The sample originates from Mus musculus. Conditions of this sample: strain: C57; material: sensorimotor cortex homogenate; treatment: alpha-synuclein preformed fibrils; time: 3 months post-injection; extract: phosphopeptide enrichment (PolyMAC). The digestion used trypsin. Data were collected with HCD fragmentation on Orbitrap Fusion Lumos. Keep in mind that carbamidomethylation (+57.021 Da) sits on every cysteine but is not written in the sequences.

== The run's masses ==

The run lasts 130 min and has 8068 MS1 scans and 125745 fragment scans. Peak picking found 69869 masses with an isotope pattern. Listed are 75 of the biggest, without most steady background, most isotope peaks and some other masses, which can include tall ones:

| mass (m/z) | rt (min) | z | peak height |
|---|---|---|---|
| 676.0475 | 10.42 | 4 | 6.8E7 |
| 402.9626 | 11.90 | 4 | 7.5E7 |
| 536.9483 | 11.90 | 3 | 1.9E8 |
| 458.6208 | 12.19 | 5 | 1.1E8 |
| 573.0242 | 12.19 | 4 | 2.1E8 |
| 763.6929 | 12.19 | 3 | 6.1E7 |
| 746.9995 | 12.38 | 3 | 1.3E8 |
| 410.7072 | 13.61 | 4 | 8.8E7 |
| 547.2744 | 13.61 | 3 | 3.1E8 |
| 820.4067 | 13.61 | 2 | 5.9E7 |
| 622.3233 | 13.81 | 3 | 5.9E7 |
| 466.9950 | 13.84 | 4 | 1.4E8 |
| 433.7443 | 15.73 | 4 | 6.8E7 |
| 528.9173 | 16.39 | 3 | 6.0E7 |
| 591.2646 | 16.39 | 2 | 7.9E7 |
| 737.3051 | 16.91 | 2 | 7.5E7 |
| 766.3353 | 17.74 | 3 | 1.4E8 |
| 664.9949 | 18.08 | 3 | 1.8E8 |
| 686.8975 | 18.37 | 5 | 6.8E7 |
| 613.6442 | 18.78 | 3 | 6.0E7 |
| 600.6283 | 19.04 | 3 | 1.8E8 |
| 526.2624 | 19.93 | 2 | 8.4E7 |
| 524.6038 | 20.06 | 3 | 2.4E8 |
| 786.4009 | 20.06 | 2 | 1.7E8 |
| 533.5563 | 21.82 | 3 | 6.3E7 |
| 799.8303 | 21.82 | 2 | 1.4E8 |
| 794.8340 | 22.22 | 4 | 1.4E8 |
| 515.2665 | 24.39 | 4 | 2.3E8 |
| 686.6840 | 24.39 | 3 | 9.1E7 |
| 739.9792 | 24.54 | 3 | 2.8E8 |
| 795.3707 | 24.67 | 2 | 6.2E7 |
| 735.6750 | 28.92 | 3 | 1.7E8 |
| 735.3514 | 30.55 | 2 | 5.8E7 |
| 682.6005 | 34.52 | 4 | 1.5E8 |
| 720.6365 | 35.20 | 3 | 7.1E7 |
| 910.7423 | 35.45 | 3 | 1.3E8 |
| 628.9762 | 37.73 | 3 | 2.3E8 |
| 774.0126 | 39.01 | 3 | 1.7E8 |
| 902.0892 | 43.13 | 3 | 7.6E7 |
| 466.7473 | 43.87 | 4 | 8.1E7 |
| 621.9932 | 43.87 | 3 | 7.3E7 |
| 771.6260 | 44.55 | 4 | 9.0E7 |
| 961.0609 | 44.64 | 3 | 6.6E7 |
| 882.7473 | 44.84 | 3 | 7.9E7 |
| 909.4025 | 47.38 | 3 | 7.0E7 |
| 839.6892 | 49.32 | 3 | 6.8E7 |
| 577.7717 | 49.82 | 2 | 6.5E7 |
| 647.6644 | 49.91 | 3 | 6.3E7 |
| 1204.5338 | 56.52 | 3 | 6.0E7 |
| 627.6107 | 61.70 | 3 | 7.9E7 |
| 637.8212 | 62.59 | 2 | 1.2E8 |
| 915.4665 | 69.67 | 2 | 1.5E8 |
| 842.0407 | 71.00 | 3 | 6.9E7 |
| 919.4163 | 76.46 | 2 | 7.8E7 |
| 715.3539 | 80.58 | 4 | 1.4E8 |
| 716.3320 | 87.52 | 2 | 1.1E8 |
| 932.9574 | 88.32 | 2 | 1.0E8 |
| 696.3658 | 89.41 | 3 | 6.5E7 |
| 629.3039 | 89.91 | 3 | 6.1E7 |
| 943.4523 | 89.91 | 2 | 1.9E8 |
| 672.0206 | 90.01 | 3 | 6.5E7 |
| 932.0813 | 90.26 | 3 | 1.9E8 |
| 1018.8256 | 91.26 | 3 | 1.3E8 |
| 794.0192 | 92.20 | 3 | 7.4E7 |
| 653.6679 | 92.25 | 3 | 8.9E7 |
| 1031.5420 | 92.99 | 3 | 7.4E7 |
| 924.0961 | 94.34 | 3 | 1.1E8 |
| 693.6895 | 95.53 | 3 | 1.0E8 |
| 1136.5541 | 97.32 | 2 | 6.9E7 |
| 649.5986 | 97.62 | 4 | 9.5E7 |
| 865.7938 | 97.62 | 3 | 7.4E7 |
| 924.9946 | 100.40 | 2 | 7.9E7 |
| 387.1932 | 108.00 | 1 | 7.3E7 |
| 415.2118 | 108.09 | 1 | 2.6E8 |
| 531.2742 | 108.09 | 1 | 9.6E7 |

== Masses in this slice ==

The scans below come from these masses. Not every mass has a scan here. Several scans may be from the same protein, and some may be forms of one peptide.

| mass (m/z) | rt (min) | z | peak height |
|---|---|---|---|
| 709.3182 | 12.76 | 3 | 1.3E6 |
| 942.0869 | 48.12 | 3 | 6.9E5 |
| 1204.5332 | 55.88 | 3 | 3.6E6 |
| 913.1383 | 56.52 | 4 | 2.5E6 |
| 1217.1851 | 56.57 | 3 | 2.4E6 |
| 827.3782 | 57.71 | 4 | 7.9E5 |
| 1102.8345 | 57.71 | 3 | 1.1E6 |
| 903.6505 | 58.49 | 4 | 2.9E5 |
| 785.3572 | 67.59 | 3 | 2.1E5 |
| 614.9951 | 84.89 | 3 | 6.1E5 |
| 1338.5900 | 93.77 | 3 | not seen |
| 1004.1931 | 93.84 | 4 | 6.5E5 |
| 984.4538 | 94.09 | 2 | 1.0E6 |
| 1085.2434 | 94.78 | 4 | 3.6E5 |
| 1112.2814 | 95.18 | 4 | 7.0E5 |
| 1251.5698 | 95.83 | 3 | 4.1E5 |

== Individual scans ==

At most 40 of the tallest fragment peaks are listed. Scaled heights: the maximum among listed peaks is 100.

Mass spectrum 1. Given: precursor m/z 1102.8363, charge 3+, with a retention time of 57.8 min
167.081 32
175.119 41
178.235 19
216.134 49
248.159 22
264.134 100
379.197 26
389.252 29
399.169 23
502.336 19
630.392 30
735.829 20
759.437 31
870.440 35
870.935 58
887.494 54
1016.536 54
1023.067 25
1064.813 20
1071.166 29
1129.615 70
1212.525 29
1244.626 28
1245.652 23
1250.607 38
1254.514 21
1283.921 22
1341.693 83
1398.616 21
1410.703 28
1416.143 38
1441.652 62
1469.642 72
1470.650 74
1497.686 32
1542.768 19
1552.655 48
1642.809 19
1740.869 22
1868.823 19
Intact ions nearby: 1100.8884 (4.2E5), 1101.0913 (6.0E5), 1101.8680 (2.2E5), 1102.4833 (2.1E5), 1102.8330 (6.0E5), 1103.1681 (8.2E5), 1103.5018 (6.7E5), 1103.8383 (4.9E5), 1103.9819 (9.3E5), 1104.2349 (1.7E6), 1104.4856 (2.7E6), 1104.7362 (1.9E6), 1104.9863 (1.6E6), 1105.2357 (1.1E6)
Rank 1: SKYSEDSRETTGGAPTMS(+79.97)PDLEQEQLTIR (0.95)
Source protein: Reticulon-3 (Rtn3, Q9ES97)
Fragment ions: y1 = 175.12, b2 = 216.13, b3 = 379.20, y3 = 389.25, b7(2+) = 399.17, y4 = 502.34, y5 = 630.39, y6 = 759.44, y15-H3PO4(2+) = 870.44, y15-H3PO4(2+) isotope = 870.94, y7 = 887.49, y8 = 1016.54, y9 = 1129.62, y10 = 1244.63, y11 = 1341.69, b13 = 1398.62, y12-H3PO4 = 1410.70, a14 = 1441.65, b14 = 1469.64, b14 isotope = 1470.65, y14-H3PO4 = 1642.81

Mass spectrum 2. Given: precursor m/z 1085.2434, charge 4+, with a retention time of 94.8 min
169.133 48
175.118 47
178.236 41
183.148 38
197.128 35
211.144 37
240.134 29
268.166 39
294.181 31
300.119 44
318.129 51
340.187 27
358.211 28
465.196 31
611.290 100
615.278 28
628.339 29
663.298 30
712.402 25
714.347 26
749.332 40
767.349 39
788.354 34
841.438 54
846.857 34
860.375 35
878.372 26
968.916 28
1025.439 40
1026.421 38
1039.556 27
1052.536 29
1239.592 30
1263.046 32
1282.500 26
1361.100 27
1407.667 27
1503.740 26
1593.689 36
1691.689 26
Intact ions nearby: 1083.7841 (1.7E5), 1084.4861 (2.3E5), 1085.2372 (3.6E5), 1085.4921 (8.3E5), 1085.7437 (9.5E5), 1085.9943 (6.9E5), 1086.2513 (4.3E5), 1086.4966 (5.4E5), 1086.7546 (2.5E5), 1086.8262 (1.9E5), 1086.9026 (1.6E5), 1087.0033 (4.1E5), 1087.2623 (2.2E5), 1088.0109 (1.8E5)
Rank 1: TSEFPTPLFSGPLEPVACGSVISEGSPLTEQEESS(+79.97)PSHDR (0.80); TSEFPTPLFSGPLEPVACGSVISEGSPLTEQEES(+79.97)SPSHDR (0.05)
Localization is not certain.
Source protein: SRSF protein kinase 2 (Srpk2, O54781)
Fragment ions (first sequence): y1 = 175.12, internal GPL = 268.17, b3-H2O = 300.12, b3 = 318.13, internal PLE = 340.19, internal PLF = 358.21, b4 = 465.20, y5 = 611.29, b6 = 663.30, y7-H3PO4 = 767.35, y9-H3PO4 = 1025.44, y18(2+) = 1026.42, b14 = 1503.74, y14-H3PO4 = 1593.69, y14 = 1691.69

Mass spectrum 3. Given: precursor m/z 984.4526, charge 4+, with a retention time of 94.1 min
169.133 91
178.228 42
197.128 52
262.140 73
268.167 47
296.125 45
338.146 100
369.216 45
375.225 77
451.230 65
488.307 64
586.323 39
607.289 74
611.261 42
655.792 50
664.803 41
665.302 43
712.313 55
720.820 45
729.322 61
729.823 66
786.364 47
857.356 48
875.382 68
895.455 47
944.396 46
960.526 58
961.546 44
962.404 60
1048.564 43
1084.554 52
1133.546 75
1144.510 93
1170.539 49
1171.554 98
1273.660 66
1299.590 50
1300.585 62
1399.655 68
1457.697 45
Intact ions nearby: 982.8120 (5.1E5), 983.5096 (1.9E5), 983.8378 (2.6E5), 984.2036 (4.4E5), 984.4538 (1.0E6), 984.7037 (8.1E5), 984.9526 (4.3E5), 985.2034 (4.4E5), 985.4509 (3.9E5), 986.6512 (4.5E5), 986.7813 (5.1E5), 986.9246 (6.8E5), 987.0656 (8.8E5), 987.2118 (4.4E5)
Rank 1: AEHICTYSLS(+79.97)PSELPVASVEKDS(+79.97)PESPFEVIIDK picked at isotope +1 (0.70); AEHICTYSLS(+79.97)PSELPVAS(+79.97)VEKDSPESPFEVIIDK picked at isotope +1 (0.10); something unlisted (0.20)
Localization is not certain.
Source protein: Reticulon-3 (Rtn3, Q9ES97)
Fragment ions (first sequence): internal PV-CO = 169.13, internal PV = 197.13, y2 = 262.14, internal PVA = 268.17, b3 = 338.15, y3 = 375.23, b4 = 451.23, y4 = 488.31, internal PFEVI = 586.32, b5 = 611.26, b12-H3PO4(2+) = 664.80, b12-H3PO4(2+) isotope = 665.30, b6 = 712.31, b13-H3PO4(2+) = 729.32, b13-H3PO4(2+) isotope = 729.82, b7-H2O = 857.36, b7 = 875.38, b8-H2O = 944.40, b8 = 962.40, y20-H3PO4(2+) = 1084.55, y20(2+) = 1133.55, b10-H3PO4 = 1144.51, y11 = 1273.66

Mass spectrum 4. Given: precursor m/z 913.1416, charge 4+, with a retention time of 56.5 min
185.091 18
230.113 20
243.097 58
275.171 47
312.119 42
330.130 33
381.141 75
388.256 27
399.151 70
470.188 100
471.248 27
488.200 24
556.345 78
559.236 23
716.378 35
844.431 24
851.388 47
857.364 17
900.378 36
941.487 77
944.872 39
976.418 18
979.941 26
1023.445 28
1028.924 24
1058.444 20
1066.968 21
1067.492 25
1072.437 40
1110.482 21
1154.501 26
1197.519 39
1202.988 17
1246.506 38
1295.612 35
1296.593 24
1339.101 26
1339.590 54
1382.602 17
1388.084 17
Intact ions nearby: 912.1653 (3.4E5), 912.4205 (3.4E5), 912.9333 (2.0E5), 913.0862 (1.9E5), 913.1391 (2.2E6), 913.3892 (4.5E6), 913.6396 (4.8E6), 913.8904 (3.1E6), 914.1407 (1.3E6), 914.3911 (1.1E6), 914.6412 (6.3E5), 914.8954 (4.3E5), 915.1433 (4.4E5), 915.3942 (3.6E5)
Rank 1: AESSAATQS(+79.97)PSVSSSSSGAEPSALGGGGGS(+79.97)PGACPALGAK (0.35); something unlisted (0.65)
Source protein: Reticulon-3 (Rtn3, Q9ES97), if the peptide is right
Fragment ions: internal SAA = 230.11, y3 = 275.17, y4 = 388.26, y10(2+) = 471.25, y6 = 556.35, y7 = 716.38, y9 = 844.43, y10 = 941.49, y16-H3PO4 = 1295.61

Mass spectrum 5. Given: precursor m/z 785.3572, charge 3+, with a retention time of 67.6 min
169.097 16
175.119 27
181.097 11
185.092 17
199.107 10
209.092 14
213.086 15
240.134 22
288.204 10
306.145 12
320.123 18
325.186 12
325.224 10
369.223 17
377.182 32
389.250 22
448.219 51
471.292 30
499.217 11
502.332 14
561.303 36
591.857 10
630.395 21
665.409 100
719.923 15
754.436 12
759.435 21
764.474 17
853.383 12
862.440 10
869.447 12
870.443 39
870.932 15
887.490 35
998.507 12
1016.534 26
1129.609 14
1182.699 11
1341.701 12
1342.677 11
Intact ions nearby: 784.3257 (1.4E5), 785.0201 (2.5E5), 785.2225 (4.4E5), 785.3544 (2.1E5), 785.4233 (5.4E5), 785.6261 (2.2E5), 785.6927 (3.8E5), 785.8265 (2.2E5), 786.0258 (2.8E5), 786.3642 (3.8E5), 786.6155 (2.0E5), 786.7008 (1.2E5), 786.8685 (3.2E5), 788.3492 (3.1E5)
Relative to scan 1, the neutral mass is about 952.44 Da lighter. Recurring here: scan 1's y3, y4, y5, y6, y7, y8, y9 and y11.
Rank 1: ETTGGAPTMS(+79.97)PDLEQEQLTIR (0.85); ETTGGAPT(+79.97)MSPDLEQEQLTIR (0.10)
Localization is not certain.
Source protein: Reticulon-3 (Rtn3, Q9ES97)
Fragment ions (first sequence): y1 = 175.12, b2-H2O = 213.09, y2 = 288.20, y3 = 389.25, b6-H2O = 499.22, y4 = 502.33, y5 = 630.40, y6 = 759.44, y15-H3PO4(2+) = 870.44, y7 = 887.49, y8 = 1016.53, y9 = 1129.61, y11 = 1341.70

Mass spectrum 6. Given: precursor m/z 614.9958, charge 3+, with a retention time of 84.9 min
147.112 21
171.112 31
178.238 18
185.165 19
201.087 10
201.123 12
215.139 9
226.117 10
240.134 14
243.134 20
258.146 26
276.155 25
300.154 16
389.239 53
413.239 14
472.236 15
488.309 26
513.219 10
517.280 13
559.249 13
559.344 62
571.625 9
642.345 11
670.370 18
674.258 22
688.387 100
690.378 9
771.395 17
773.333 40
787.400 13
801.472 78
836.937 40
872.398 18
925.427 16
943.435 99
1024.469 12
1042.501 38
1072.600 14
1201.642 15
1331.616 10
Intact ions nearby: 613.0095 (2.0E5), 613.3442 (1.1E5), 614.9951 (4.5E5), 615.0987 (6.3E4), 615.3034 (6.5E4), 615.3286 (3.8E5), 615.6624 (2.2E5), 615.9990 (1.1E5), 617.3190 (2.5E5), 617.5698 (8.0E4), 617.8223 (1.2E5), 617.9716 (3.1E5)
Rank 1: GIVDKEEGDVLEAVLEK (0.99)
Source protein: Reticulon-3 (Rtn3, Q9ES97)
Fragment ions: y1 = 147.11, b2 = 171.11, internal EA = 201.09, internal LE-CO = 215.14, internal LE = 243.13, y2-H2O = 258.15, y2 = 276.16, internal EAV = 300.15, y3 = 389.24, internal VLEA = 413.24, y4 = 488.31, y5 = 559.34, b6 = 642.35, y6-H2O = 670.37, y6 = 688.39, b7 = 771.40, y14(2+) = 787.40, y7 = 801.47, y15(2+) = 836.94, b9-H2O = 925.43, b9 = 943.44, b10 = 1042.50, y11 = 1201.64

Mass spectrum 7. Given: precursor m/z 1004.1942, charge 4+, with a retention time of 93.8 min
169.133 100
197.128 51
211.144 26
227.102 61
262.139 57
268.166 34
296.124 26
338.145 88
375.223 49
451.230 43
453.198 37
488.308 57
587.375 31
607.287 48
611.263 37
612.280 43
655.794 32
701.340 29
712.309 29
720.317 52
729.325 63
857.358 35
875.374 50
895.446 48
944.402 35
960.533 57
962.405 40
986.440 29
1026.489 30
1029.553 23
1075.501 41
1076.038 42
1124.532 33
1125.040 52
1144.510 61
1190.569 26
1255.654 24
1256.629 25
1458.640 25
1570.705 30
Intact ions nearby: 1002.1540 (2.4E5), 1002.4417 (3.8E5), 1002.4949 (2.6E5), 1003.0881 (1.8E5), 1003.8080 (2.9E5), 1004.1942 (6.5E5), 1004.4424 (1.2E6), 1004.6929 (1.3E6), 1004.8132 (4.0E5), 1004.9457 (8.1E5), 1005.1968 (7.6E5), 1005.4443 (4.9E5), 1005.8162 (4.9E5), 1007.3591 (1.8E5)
Rank 1: AEHICTYSLS(+79.97)PSELPVASVEKDS(+79.97)PES(+79.97)PFEVIIDK (0.60); AEHICTYSLS(+79.97)PSELPVAS(+79.97)VEKDSPES(+79.97)PFEVIIDK (0.25); AEHICTYSLSPS(+79.97)ELPVASVEKDS(+79.97)PES(+79.97)PFEVIIDK (0.10)
Localization is not certain.
Source protein: Reticulon-3 (Rtn3, Q9ES97)
Fragment ions (first sequence): internal PV-CO = 169.13, internal PV = 197.13, internal LP = 211.14, internal PE = 227.10, y2 = 262.14, internal PVA = 268.17, b3 = 338.15, y3 = 375.22, b4 = 451.23, y4 = 488.31, y5 = 587.38, b5 = 611.26, b6 = 712.31, b13-H3PO4(2+) = 729.33, b7-H2O = 857.36, b7 = 875.37, b8-H2O = 944.40, y8 = 960.53, b8 = 962.41, y18-H3PO4(2+) = 1026.49, y9-H3PO4 = 1029.55, b9 = 1075.50, y20-H3PO4(2+) = 1124.53, y20-H3PO4(2+) isotope = 1125.04, b10-H3PO4 = 1144.51, y11-H3PO4 = 1255.65, b14-H3PO4 = 1570.71

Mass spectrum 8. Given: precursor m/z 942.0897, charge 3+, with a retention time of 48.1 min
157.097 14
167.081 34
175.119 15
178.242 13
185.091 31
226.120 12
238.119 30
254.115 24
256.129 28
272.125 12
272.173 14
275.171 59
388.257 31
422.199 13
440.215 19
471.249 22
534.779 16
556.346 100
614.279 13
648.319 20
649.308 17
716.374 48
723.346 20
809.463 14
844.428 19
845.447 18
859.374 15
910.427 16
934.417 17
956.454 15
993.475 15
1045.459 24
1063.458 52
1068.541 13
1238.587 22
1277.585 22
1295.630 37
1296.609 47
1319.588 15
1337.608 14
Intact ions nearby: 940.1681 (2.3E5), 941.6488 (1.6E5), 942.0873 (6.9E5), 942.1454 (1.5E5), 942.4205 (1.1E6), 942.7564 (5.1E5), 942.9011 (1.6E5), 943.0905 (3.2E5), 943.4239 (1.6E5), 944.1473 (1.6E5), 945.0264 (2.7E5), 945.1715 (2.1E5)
Rank 1: SPSVSSSSSGAEPSALGGGGGS(+79.97)PGACPALGAK (0.90)
Source protein: Reticulon-3 (Rtn3, Q9ES97)
Fragment ions: a2 = 157.10, b2-H2O = 167.08, b2 = 185.09, internal PGA = 226.12, internal PSA-H2O = 238.12, b3-H2O = 254.12, internal PSA = 256.13, b3 = 272.13, y3 = 275.17, y4 = 388.26, b5-H2O = 440.22, y10(2+) = 471.25, y6 = 556.35, b7-H2O = 614.28, y16-H3PO4(2+) = 648.32, y7 = 716.37, y9 = 844.43, b11 = 934.42, b12 = 1063.46, y15-H3PO4 = 1238.59, y16-H3PO4 = 1295.63

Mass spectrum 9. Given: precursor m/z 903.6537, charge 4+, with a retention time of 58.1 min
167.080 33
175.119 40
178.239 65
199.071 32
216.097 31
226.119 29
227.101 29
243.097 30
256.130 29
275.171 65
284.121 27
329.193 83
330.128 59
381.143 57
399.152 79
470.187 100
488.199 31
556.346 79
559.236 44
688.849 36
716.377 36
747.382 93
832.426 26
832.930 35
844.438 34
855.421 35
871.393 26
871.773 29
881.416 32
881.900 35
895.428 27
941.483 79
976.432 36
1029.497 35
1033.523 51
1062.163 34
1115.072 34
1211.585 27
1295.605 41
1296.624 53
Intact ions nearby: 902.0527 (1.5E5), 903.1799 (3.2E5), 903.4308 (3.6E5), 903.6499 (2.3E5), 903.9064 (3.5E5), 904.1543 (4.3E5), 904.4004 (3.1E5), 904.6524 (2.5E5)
Against scan 8, this peptide measures about 787.34 Da heavier. The peaks in common include scan 8's y3, y6, y7 and y9.
Rank 1: (+42.01)-AESSAATQSPSVSSSSSGAEPSALGGGGGS(+79.97)PGACPALGAK (0.60); (+42.01)-AESSAATQS(+79.97)PSVSSSSSGAEPSALGGGGGSPGACPALGAK (0.25); something unlisted (0.15)
Localization is not certain.
Source protein: Reticulon-3 (Rtn3, Q9ES97), if the peptide is right
Fragment ions (first sequence): internal QS = 216.10, internal PGA = 226.12, internal EP = 227.10, b2 = 243.10, internal PSA = 256.13, y3 = 275.17, b3 = 330.13, b4-H2O = 399.15, b5-H2O = 470.19, b5 = 488.20, y6 = 556.35, b6 = 559.24, y7 = 716.38, y20-H3PO4(2+) = 832.43, y20-H3PO4(2+) isotope = 832.93, y9 = 844.44, y10 = 941.48, y16-H3PO4 = 1295.61

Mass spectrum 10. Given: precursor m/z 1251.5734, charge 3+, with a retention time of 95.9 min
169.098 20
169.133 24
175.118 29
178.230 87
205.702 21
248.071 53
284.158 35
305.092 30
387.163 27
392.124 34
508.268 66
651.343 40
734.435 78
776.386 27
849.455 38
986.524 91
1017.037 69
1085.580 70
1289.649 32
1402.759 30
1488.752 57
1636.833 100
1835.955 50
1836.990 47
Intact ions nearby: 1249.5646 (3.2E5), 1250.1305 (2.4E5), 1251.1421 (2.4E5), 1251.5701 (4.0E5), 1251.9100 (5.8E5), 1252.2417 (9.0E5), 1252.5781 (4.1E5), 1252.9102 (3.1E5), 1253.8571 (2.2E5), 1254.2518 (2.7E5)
Rank 1: SCGSSCADSFVSSSSSQPVSIFSTSQVHDLIFWR (0.90)
Source protein: a variant or close relative of Reticulon-3 (Rtn3, Q9ES97)
Fragment ions: y1 = 175.12, b2 = 248.07, internal PVS = 284.16, b3 = 305.09, b4 = 392.12, y3 = 508.27, y5 = 734.44, y6 = 849.46, y7 = 986.52, y8 = 1085.58, y23-NH3(2+) = 1289.65, y12 = 1488.75, y15 = 1835.96

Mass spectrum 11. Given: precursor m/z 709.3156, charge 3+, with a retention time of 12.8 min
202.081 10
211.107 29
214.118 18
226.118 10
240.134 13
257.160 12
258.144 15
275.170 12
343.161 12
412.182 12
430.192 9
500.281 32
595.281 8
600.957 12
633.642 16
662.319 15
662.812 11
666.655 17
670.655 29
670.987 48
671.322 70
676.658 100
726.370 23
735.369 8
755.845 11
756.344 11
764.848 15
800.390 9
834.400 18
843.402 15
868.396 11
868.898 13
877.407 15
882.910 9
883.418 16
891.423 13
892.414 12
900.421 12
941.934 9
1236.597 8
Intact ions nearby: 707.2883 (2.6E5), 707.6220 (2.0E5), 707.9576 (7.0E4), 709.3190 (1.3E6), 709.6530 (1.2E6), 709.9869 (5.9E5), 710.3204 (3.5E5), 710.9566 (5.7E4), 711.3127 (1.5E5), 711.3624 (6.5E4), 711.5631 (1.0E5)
Rank 1: (+42.01)-SVNSEKS(+79.97)SSSERPEPQQK (0.30); (+42.01)-SVNSEKSS(+79.97)SSERPEPQQK (0.25); (+42.01)-SVNSEKSSSS(+79.97)ERPEPQQK (0.25); (+42.01)-SVNSEKSSS(+79.97)SERPEPQQK (0.15)
Localization is not certain.
Source protein: SRSF protein kinase 2 (Srpk2, O54781)
Fragment ions (first sequence): internal NS = 202.08, b2-H2O = 211.11, internal VN = 214.12, internal PQ = 226.12, y2-H2O = 257.16, y2-NH3 = 258.14, y2 = 275.17, b3 = 343.16, b4-H2O = 412.18, b4 = 430.19, y4 = 500.28, y12-H3PO4(2+) = 671.32, parent-H3PO4(3+) = 676.66, y6 = 726.37, y13-H3PO4(2+) = 735.37, b7-H3PO4 = 756.34, b14-H3PO4(2+) = 764.85, y15-H3PO4(2+) = 843.40, b16-H3PO4(2+) = 877.41, y16-H3PO4(2+) = 900.42

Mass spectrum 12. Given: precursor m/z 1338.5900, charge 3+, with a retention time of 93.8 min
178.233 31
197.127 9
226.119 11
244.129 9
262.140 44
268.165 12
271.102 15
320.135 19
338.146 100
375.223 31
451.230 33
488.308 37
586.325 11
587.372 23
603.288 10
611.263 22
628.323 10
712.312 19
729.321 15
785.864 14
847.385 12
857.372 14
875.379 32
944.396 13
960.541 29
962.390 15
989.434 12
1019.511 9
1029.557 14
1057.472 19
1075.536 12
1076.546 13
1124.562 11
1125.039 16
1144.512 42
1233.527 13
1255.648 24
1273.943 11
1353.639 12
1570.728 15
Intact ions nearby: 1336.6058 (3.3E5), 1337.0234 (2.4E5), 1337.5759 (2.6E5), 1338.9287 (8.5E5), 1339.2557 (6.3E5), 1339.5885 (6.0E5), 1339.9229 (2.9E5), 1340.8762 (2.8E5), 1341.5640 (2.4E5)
Rank 1: AEHICTYSLS(+79.97)PSELPVASVEKDS(+79.97)PES(+79.97)PFEVIIDK (0.60); AEHICTYSLS(+79.97)PSELPVAS(+79.97)VEKDSPES(+79.97)PFEVIIDK (0.15); AEHICTYS(+79.97)LSPSELPVASVEKDS(+79.97)PES(+79.97)PFEVIIDK (0.05); something unlisted (0.20)
Localization is not certain.
Source protein: Reticulon-3 (Rtn3, Q9ES97), if the peptide is right
Fragment ions (first sequence): internal PV = 197.13, b4(2+) = 226.12, y2-H2O = 244.13, y2 = 262.14, internal PVA = 268.17, b3-H2O = 320.14, b3 = 338.15, y3 = 375.22, b4 = 451.23, y4 = 488.31, internal PFEVI = 586.33, y5 = 587.37, b5 = 611.26, y11-H3PO4(2+) = 628.32, b6 = 712.31, b13-H3PO4(2+) = 729.32, b14-H3PO4(2+) = 785.86, b7-H2O = 857.37, b7 = 875.38, b8-H2O = 944.40, y8 = 960.54, y9-H3PO4 = 1029.56, b9-H2O = 1057.47, b10-H3PO4 = 1144.51, y11-H3PO4 = 1255.65, y11 = 1353.64, b14-H3PO4 = 1570.73

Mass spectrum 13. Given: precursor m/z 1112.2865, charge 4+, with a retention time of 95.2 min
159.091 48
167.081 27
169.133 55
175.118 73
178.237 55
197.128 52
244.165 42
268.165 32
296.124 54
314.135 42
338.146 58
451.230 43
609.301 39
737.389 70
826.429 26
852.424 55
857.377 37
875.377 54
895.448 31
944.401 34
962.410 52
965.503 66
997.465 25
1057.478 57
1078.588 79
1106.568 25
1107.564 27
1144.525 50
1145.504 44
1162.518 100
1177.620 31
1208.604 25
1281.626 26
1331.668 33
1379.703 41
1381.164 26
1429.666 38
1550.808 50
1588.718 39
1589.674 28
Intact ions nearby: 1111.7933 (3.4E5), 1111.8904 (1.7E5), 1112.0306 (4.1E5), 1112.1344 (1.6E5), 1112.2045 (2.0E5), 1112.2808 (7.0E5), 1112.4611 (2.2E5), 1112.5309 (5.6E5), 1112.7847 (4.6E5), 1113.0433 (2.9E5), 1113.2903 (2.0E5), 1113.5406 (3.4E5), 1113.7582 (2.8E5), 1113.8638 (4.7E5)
Rank 1: AEHICTYSLSPSELPVASVEKDSPES(+79.97)PFEVIIDKATFDR picked at isotope +2 (0.40); AEHICTYSLSPSELPVASVEKDS(+79.97)PESPFEVIIDKATFDR picked at isotope +2 (0.35); AEHICTYSLSPSELPVAS(+79.97)VEKDSPESPFEVIIDKATFDR picked at isotope +2 (0.15)
Localization is not certain.
Source protein: Reticulon-3 (Rtn3, Q9ES97)
Fragment ions (first sequence): internal PV-CO = 169.13, y1 = 175.12, internal PV = 197.13, internal PVA = 268.17, internal PSE-H2O = 296.12, internal PSE = 314.14, b3 = 338.15, b4 = 451.23, y5 = 609.30, y6 = 737.39, y7 = 852.42, b7-H2O = 857.38, b7 = 875.38, b8-H2O = 944.40, b8 = 962.41, y8 = 965.50, b9-H2O = 1057.48, y9 = 1078.59, b10-H2O = 1144.53, b10 = 1162.52, y23-H3PO4(2+) = 1281.63, y25-H3PO4(2+) = 1379.70, y13 = 1550.81, b14 = 1588.72

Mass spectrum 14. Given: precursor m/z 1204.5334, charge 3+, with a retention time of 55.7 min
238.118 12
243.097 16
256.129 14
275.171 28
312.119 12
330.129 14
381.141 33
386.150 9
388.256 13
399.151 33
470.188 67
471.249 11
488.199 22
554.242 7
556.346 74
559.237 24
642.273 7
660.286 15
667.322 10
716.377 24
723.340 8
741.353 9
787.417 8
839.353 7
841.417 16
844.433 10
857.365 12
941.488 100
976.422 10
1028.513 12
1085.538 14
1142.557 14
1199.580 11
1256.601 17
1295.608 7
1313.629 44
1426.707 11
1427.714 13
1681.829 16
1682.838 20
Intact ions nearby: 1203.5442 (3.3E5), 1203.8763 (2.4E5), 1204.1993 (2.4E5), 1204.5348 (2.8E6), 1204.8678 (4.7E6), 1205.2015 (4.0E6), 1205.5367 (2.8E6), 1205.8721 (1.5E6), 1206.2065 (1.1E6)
Compared with scan 8, the neutral mass is about 787.33 Da heavier. The peaks in common include scan 8's y3, y4, y6, y7, y9 and y10(2+).
Rank 1: (+42.01)-AESSAATQS(+79.97)PSVSSSSSGAEPSALGGGGGSPGACPALGAK (0.75); something unlisted (0.25)
Source protein: Reticulon-3 (Rtn3, Q9ES97), if the peptide is right
Fragment ions: internal PSA-H2O = 238.12, b2 = 243.10, internal PSA = 256.13, y3 = 275.17, b3-H2O = 312.12, b3 = 330.13, internal PGAC = 386.15, y4 = 388.26, b4-H2O = 399.15, b5-H2O = 470.19, y10(2+) = 471.25, b5 = 488.20, internal PGACPA = 554.24, y6 = 556.35, b6 = 559.24, b7-H2O = 642.27, b7 = 660.29, y7 = 716.38, y8 = 787.42, y20(2+) = 841.42, y9 = 844.43, b9-H3PO4 = 857.37, y10 = 941.49, y11 = 1028.51, y12 = 1085.54, y13 = 1142.56, y14 = 1199.58, y15 = 1256.60, y16-H2O = 1295.61, y16 = 1313.63, y17 = 1426.71, y17 isotope = 1427.71, y20 = 1681.83, y20 isotope = 1682.84

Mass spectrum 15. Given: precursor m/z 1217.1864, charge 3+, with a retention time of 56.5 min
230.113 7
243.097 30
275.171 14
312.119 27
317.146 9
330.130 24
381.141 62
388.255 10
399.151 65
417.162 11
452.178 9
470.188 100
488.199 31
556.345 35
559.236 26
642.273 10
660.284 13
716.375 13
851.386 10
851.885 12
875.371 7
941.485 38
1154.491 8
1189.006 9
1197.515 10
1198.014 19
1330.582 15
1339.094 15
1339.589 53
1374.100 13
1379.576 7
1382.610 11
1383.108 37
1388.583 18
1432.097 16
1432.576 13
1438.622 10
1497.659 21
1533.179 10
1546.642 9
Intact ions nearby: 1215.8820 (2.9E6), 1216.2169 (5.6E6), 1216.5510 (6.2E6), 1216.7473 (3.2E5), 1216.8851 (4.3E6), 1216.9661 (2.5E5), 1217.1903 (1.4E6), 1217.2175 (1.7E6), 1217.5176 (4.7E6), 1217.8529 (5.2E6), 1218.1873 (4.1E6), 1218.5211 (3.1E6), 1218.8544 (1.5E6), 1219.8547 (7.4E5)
Rank 1: AESSAATQS(+79.97)PSVSSSSSGAEPSALGGGGGS(+79.97)PGACPALGAK (0.30); AESS(+79.97)AATQSPSVSSSSSGAEPSALGGGGGS(+79.97)PGACPALGAK (0.10); AES(+79.97)SAATQSPSVSSSSSGAEPSALGGGGGS(+79.97)PGACPALGAK (0.05); AESSAAT(+79.97)QSPSVSSSSSGAEPSALGGGGGS(+79.97)PGACPALGAK (0.05); something unlisted (0.50)
Localization is not certain.
Source protein: Reticulon-3 (Rtn3, Q9ES97), if the peptide is right
Fragment ions (first sequence): y3 = 275.17, y4 = 388.26, y6 = 556.35, y7 = 716.38, y10 = 941.49

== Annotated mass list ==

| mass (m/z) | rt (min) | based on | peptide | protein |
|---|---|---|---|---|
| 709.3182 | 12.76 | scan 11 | (+42.01)-SVNSEKS(+79.97)SSSERPEPQQK (site uncertain) | Srpk2 |
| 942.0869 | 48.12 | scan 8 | SPSVSSSSSGAEPSALGGGGGS(+79.97)PGACPALGAK | Rtn3 |
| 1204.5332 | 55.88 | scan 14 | (+42.01)-AESSAATQS(+79.97)PSVSSSSSGAEPSALGGGGGSPGACPALGAK (uncertain) | Rtn3, if the peptide is right |
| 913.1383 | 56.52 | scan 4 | AESSAATQS(+79.97)PSVSSSSSGAEPSALGGGGGS(+79.97)PGACPALGAK (only a guess) | Rtn3, if the peptide is right |
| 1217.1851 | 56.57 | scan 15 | AESSAATQS(+79.97)PSVSSSSSGAEPSALGGGGGS(+79.97)PGACPALGAK (only a guess) | Rtn3, if the peptide is right |
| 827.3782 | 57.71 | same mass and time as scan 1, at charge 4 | SKYSEDSRETTGGAPTMS(+79.97)PDLEQEQLTIR | Rtn3 |
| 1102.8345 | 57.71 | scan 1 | SKYSEDSRETTGGAPTMS(+79.97)PDLEQEQLTIR | Rtn3 |
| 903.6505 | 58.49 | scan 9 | (+42.01)-AESSAATQSPSVSSSSSGAEPSALGGGGGS(+79.97)PGACPALGAK (uncertain) | Rtn3, if the peptide is right |
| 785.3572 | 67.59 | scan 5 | ETTGGAPTMS(+79.97)PDLEQEQLTIR (site uncertain) | Rtn3 |
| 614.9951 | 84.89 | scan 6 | GIVDKEEGDVLEAVLEK | Rtn3 |
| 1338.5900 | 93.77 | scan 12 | AEHICTYSLS(+79.97)PSELPVASVEKDS(+79.97)PES(+79.97)PFEVIIDK (uncertain) | Rtn3, if the peptide is right |
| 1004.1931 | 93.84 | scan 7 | AEHICTYSLS(+79.97)PSELPVASVEKDS(+79.97)PES(+79.97)PFEVIIDK (site uncertain) | Rtn3 |
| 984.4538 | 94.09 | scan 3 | AEHICTYSLS(+79.97)PSELPVASVEKDS(+79.97)PESPFEVIIDK picked at isotope +1 (site uncertain) | Rtn3 |
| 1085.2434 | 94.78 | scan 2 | TSEFPTPLFSGPLEPVACGSVISEGSPLTEQEESS(+79.97)PSHDR (site uncertain) | Srpk2 |
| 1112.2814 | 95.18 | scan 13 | AEHICTYSLSPSELPVASVEKDSPES(+79.97)PFEVIIDKATFDR picked at isotope +2 (site uncertain) | Rtn3 |
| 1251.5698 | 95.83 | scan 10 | SCGSSCADSFVSSSSSQPVSIFSTSQVHDLIFWR | a variant or close relative of Rtn3 |

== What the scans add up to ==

- Scans 1, 3, 5, 6, 7, 8, 10 and 13: 7 peptides of Reticulon-3 (Rtn3, Q9ES97) or of its close relatives. Scans 4, 9, 12, 14 and 15 may belong here too.
- Scans 2 and 11: 2 peptides of SRSF protein kinase 2 (Srpk2, O54781). These scans cover residues 2-19 and 443-482 of its 681 residues.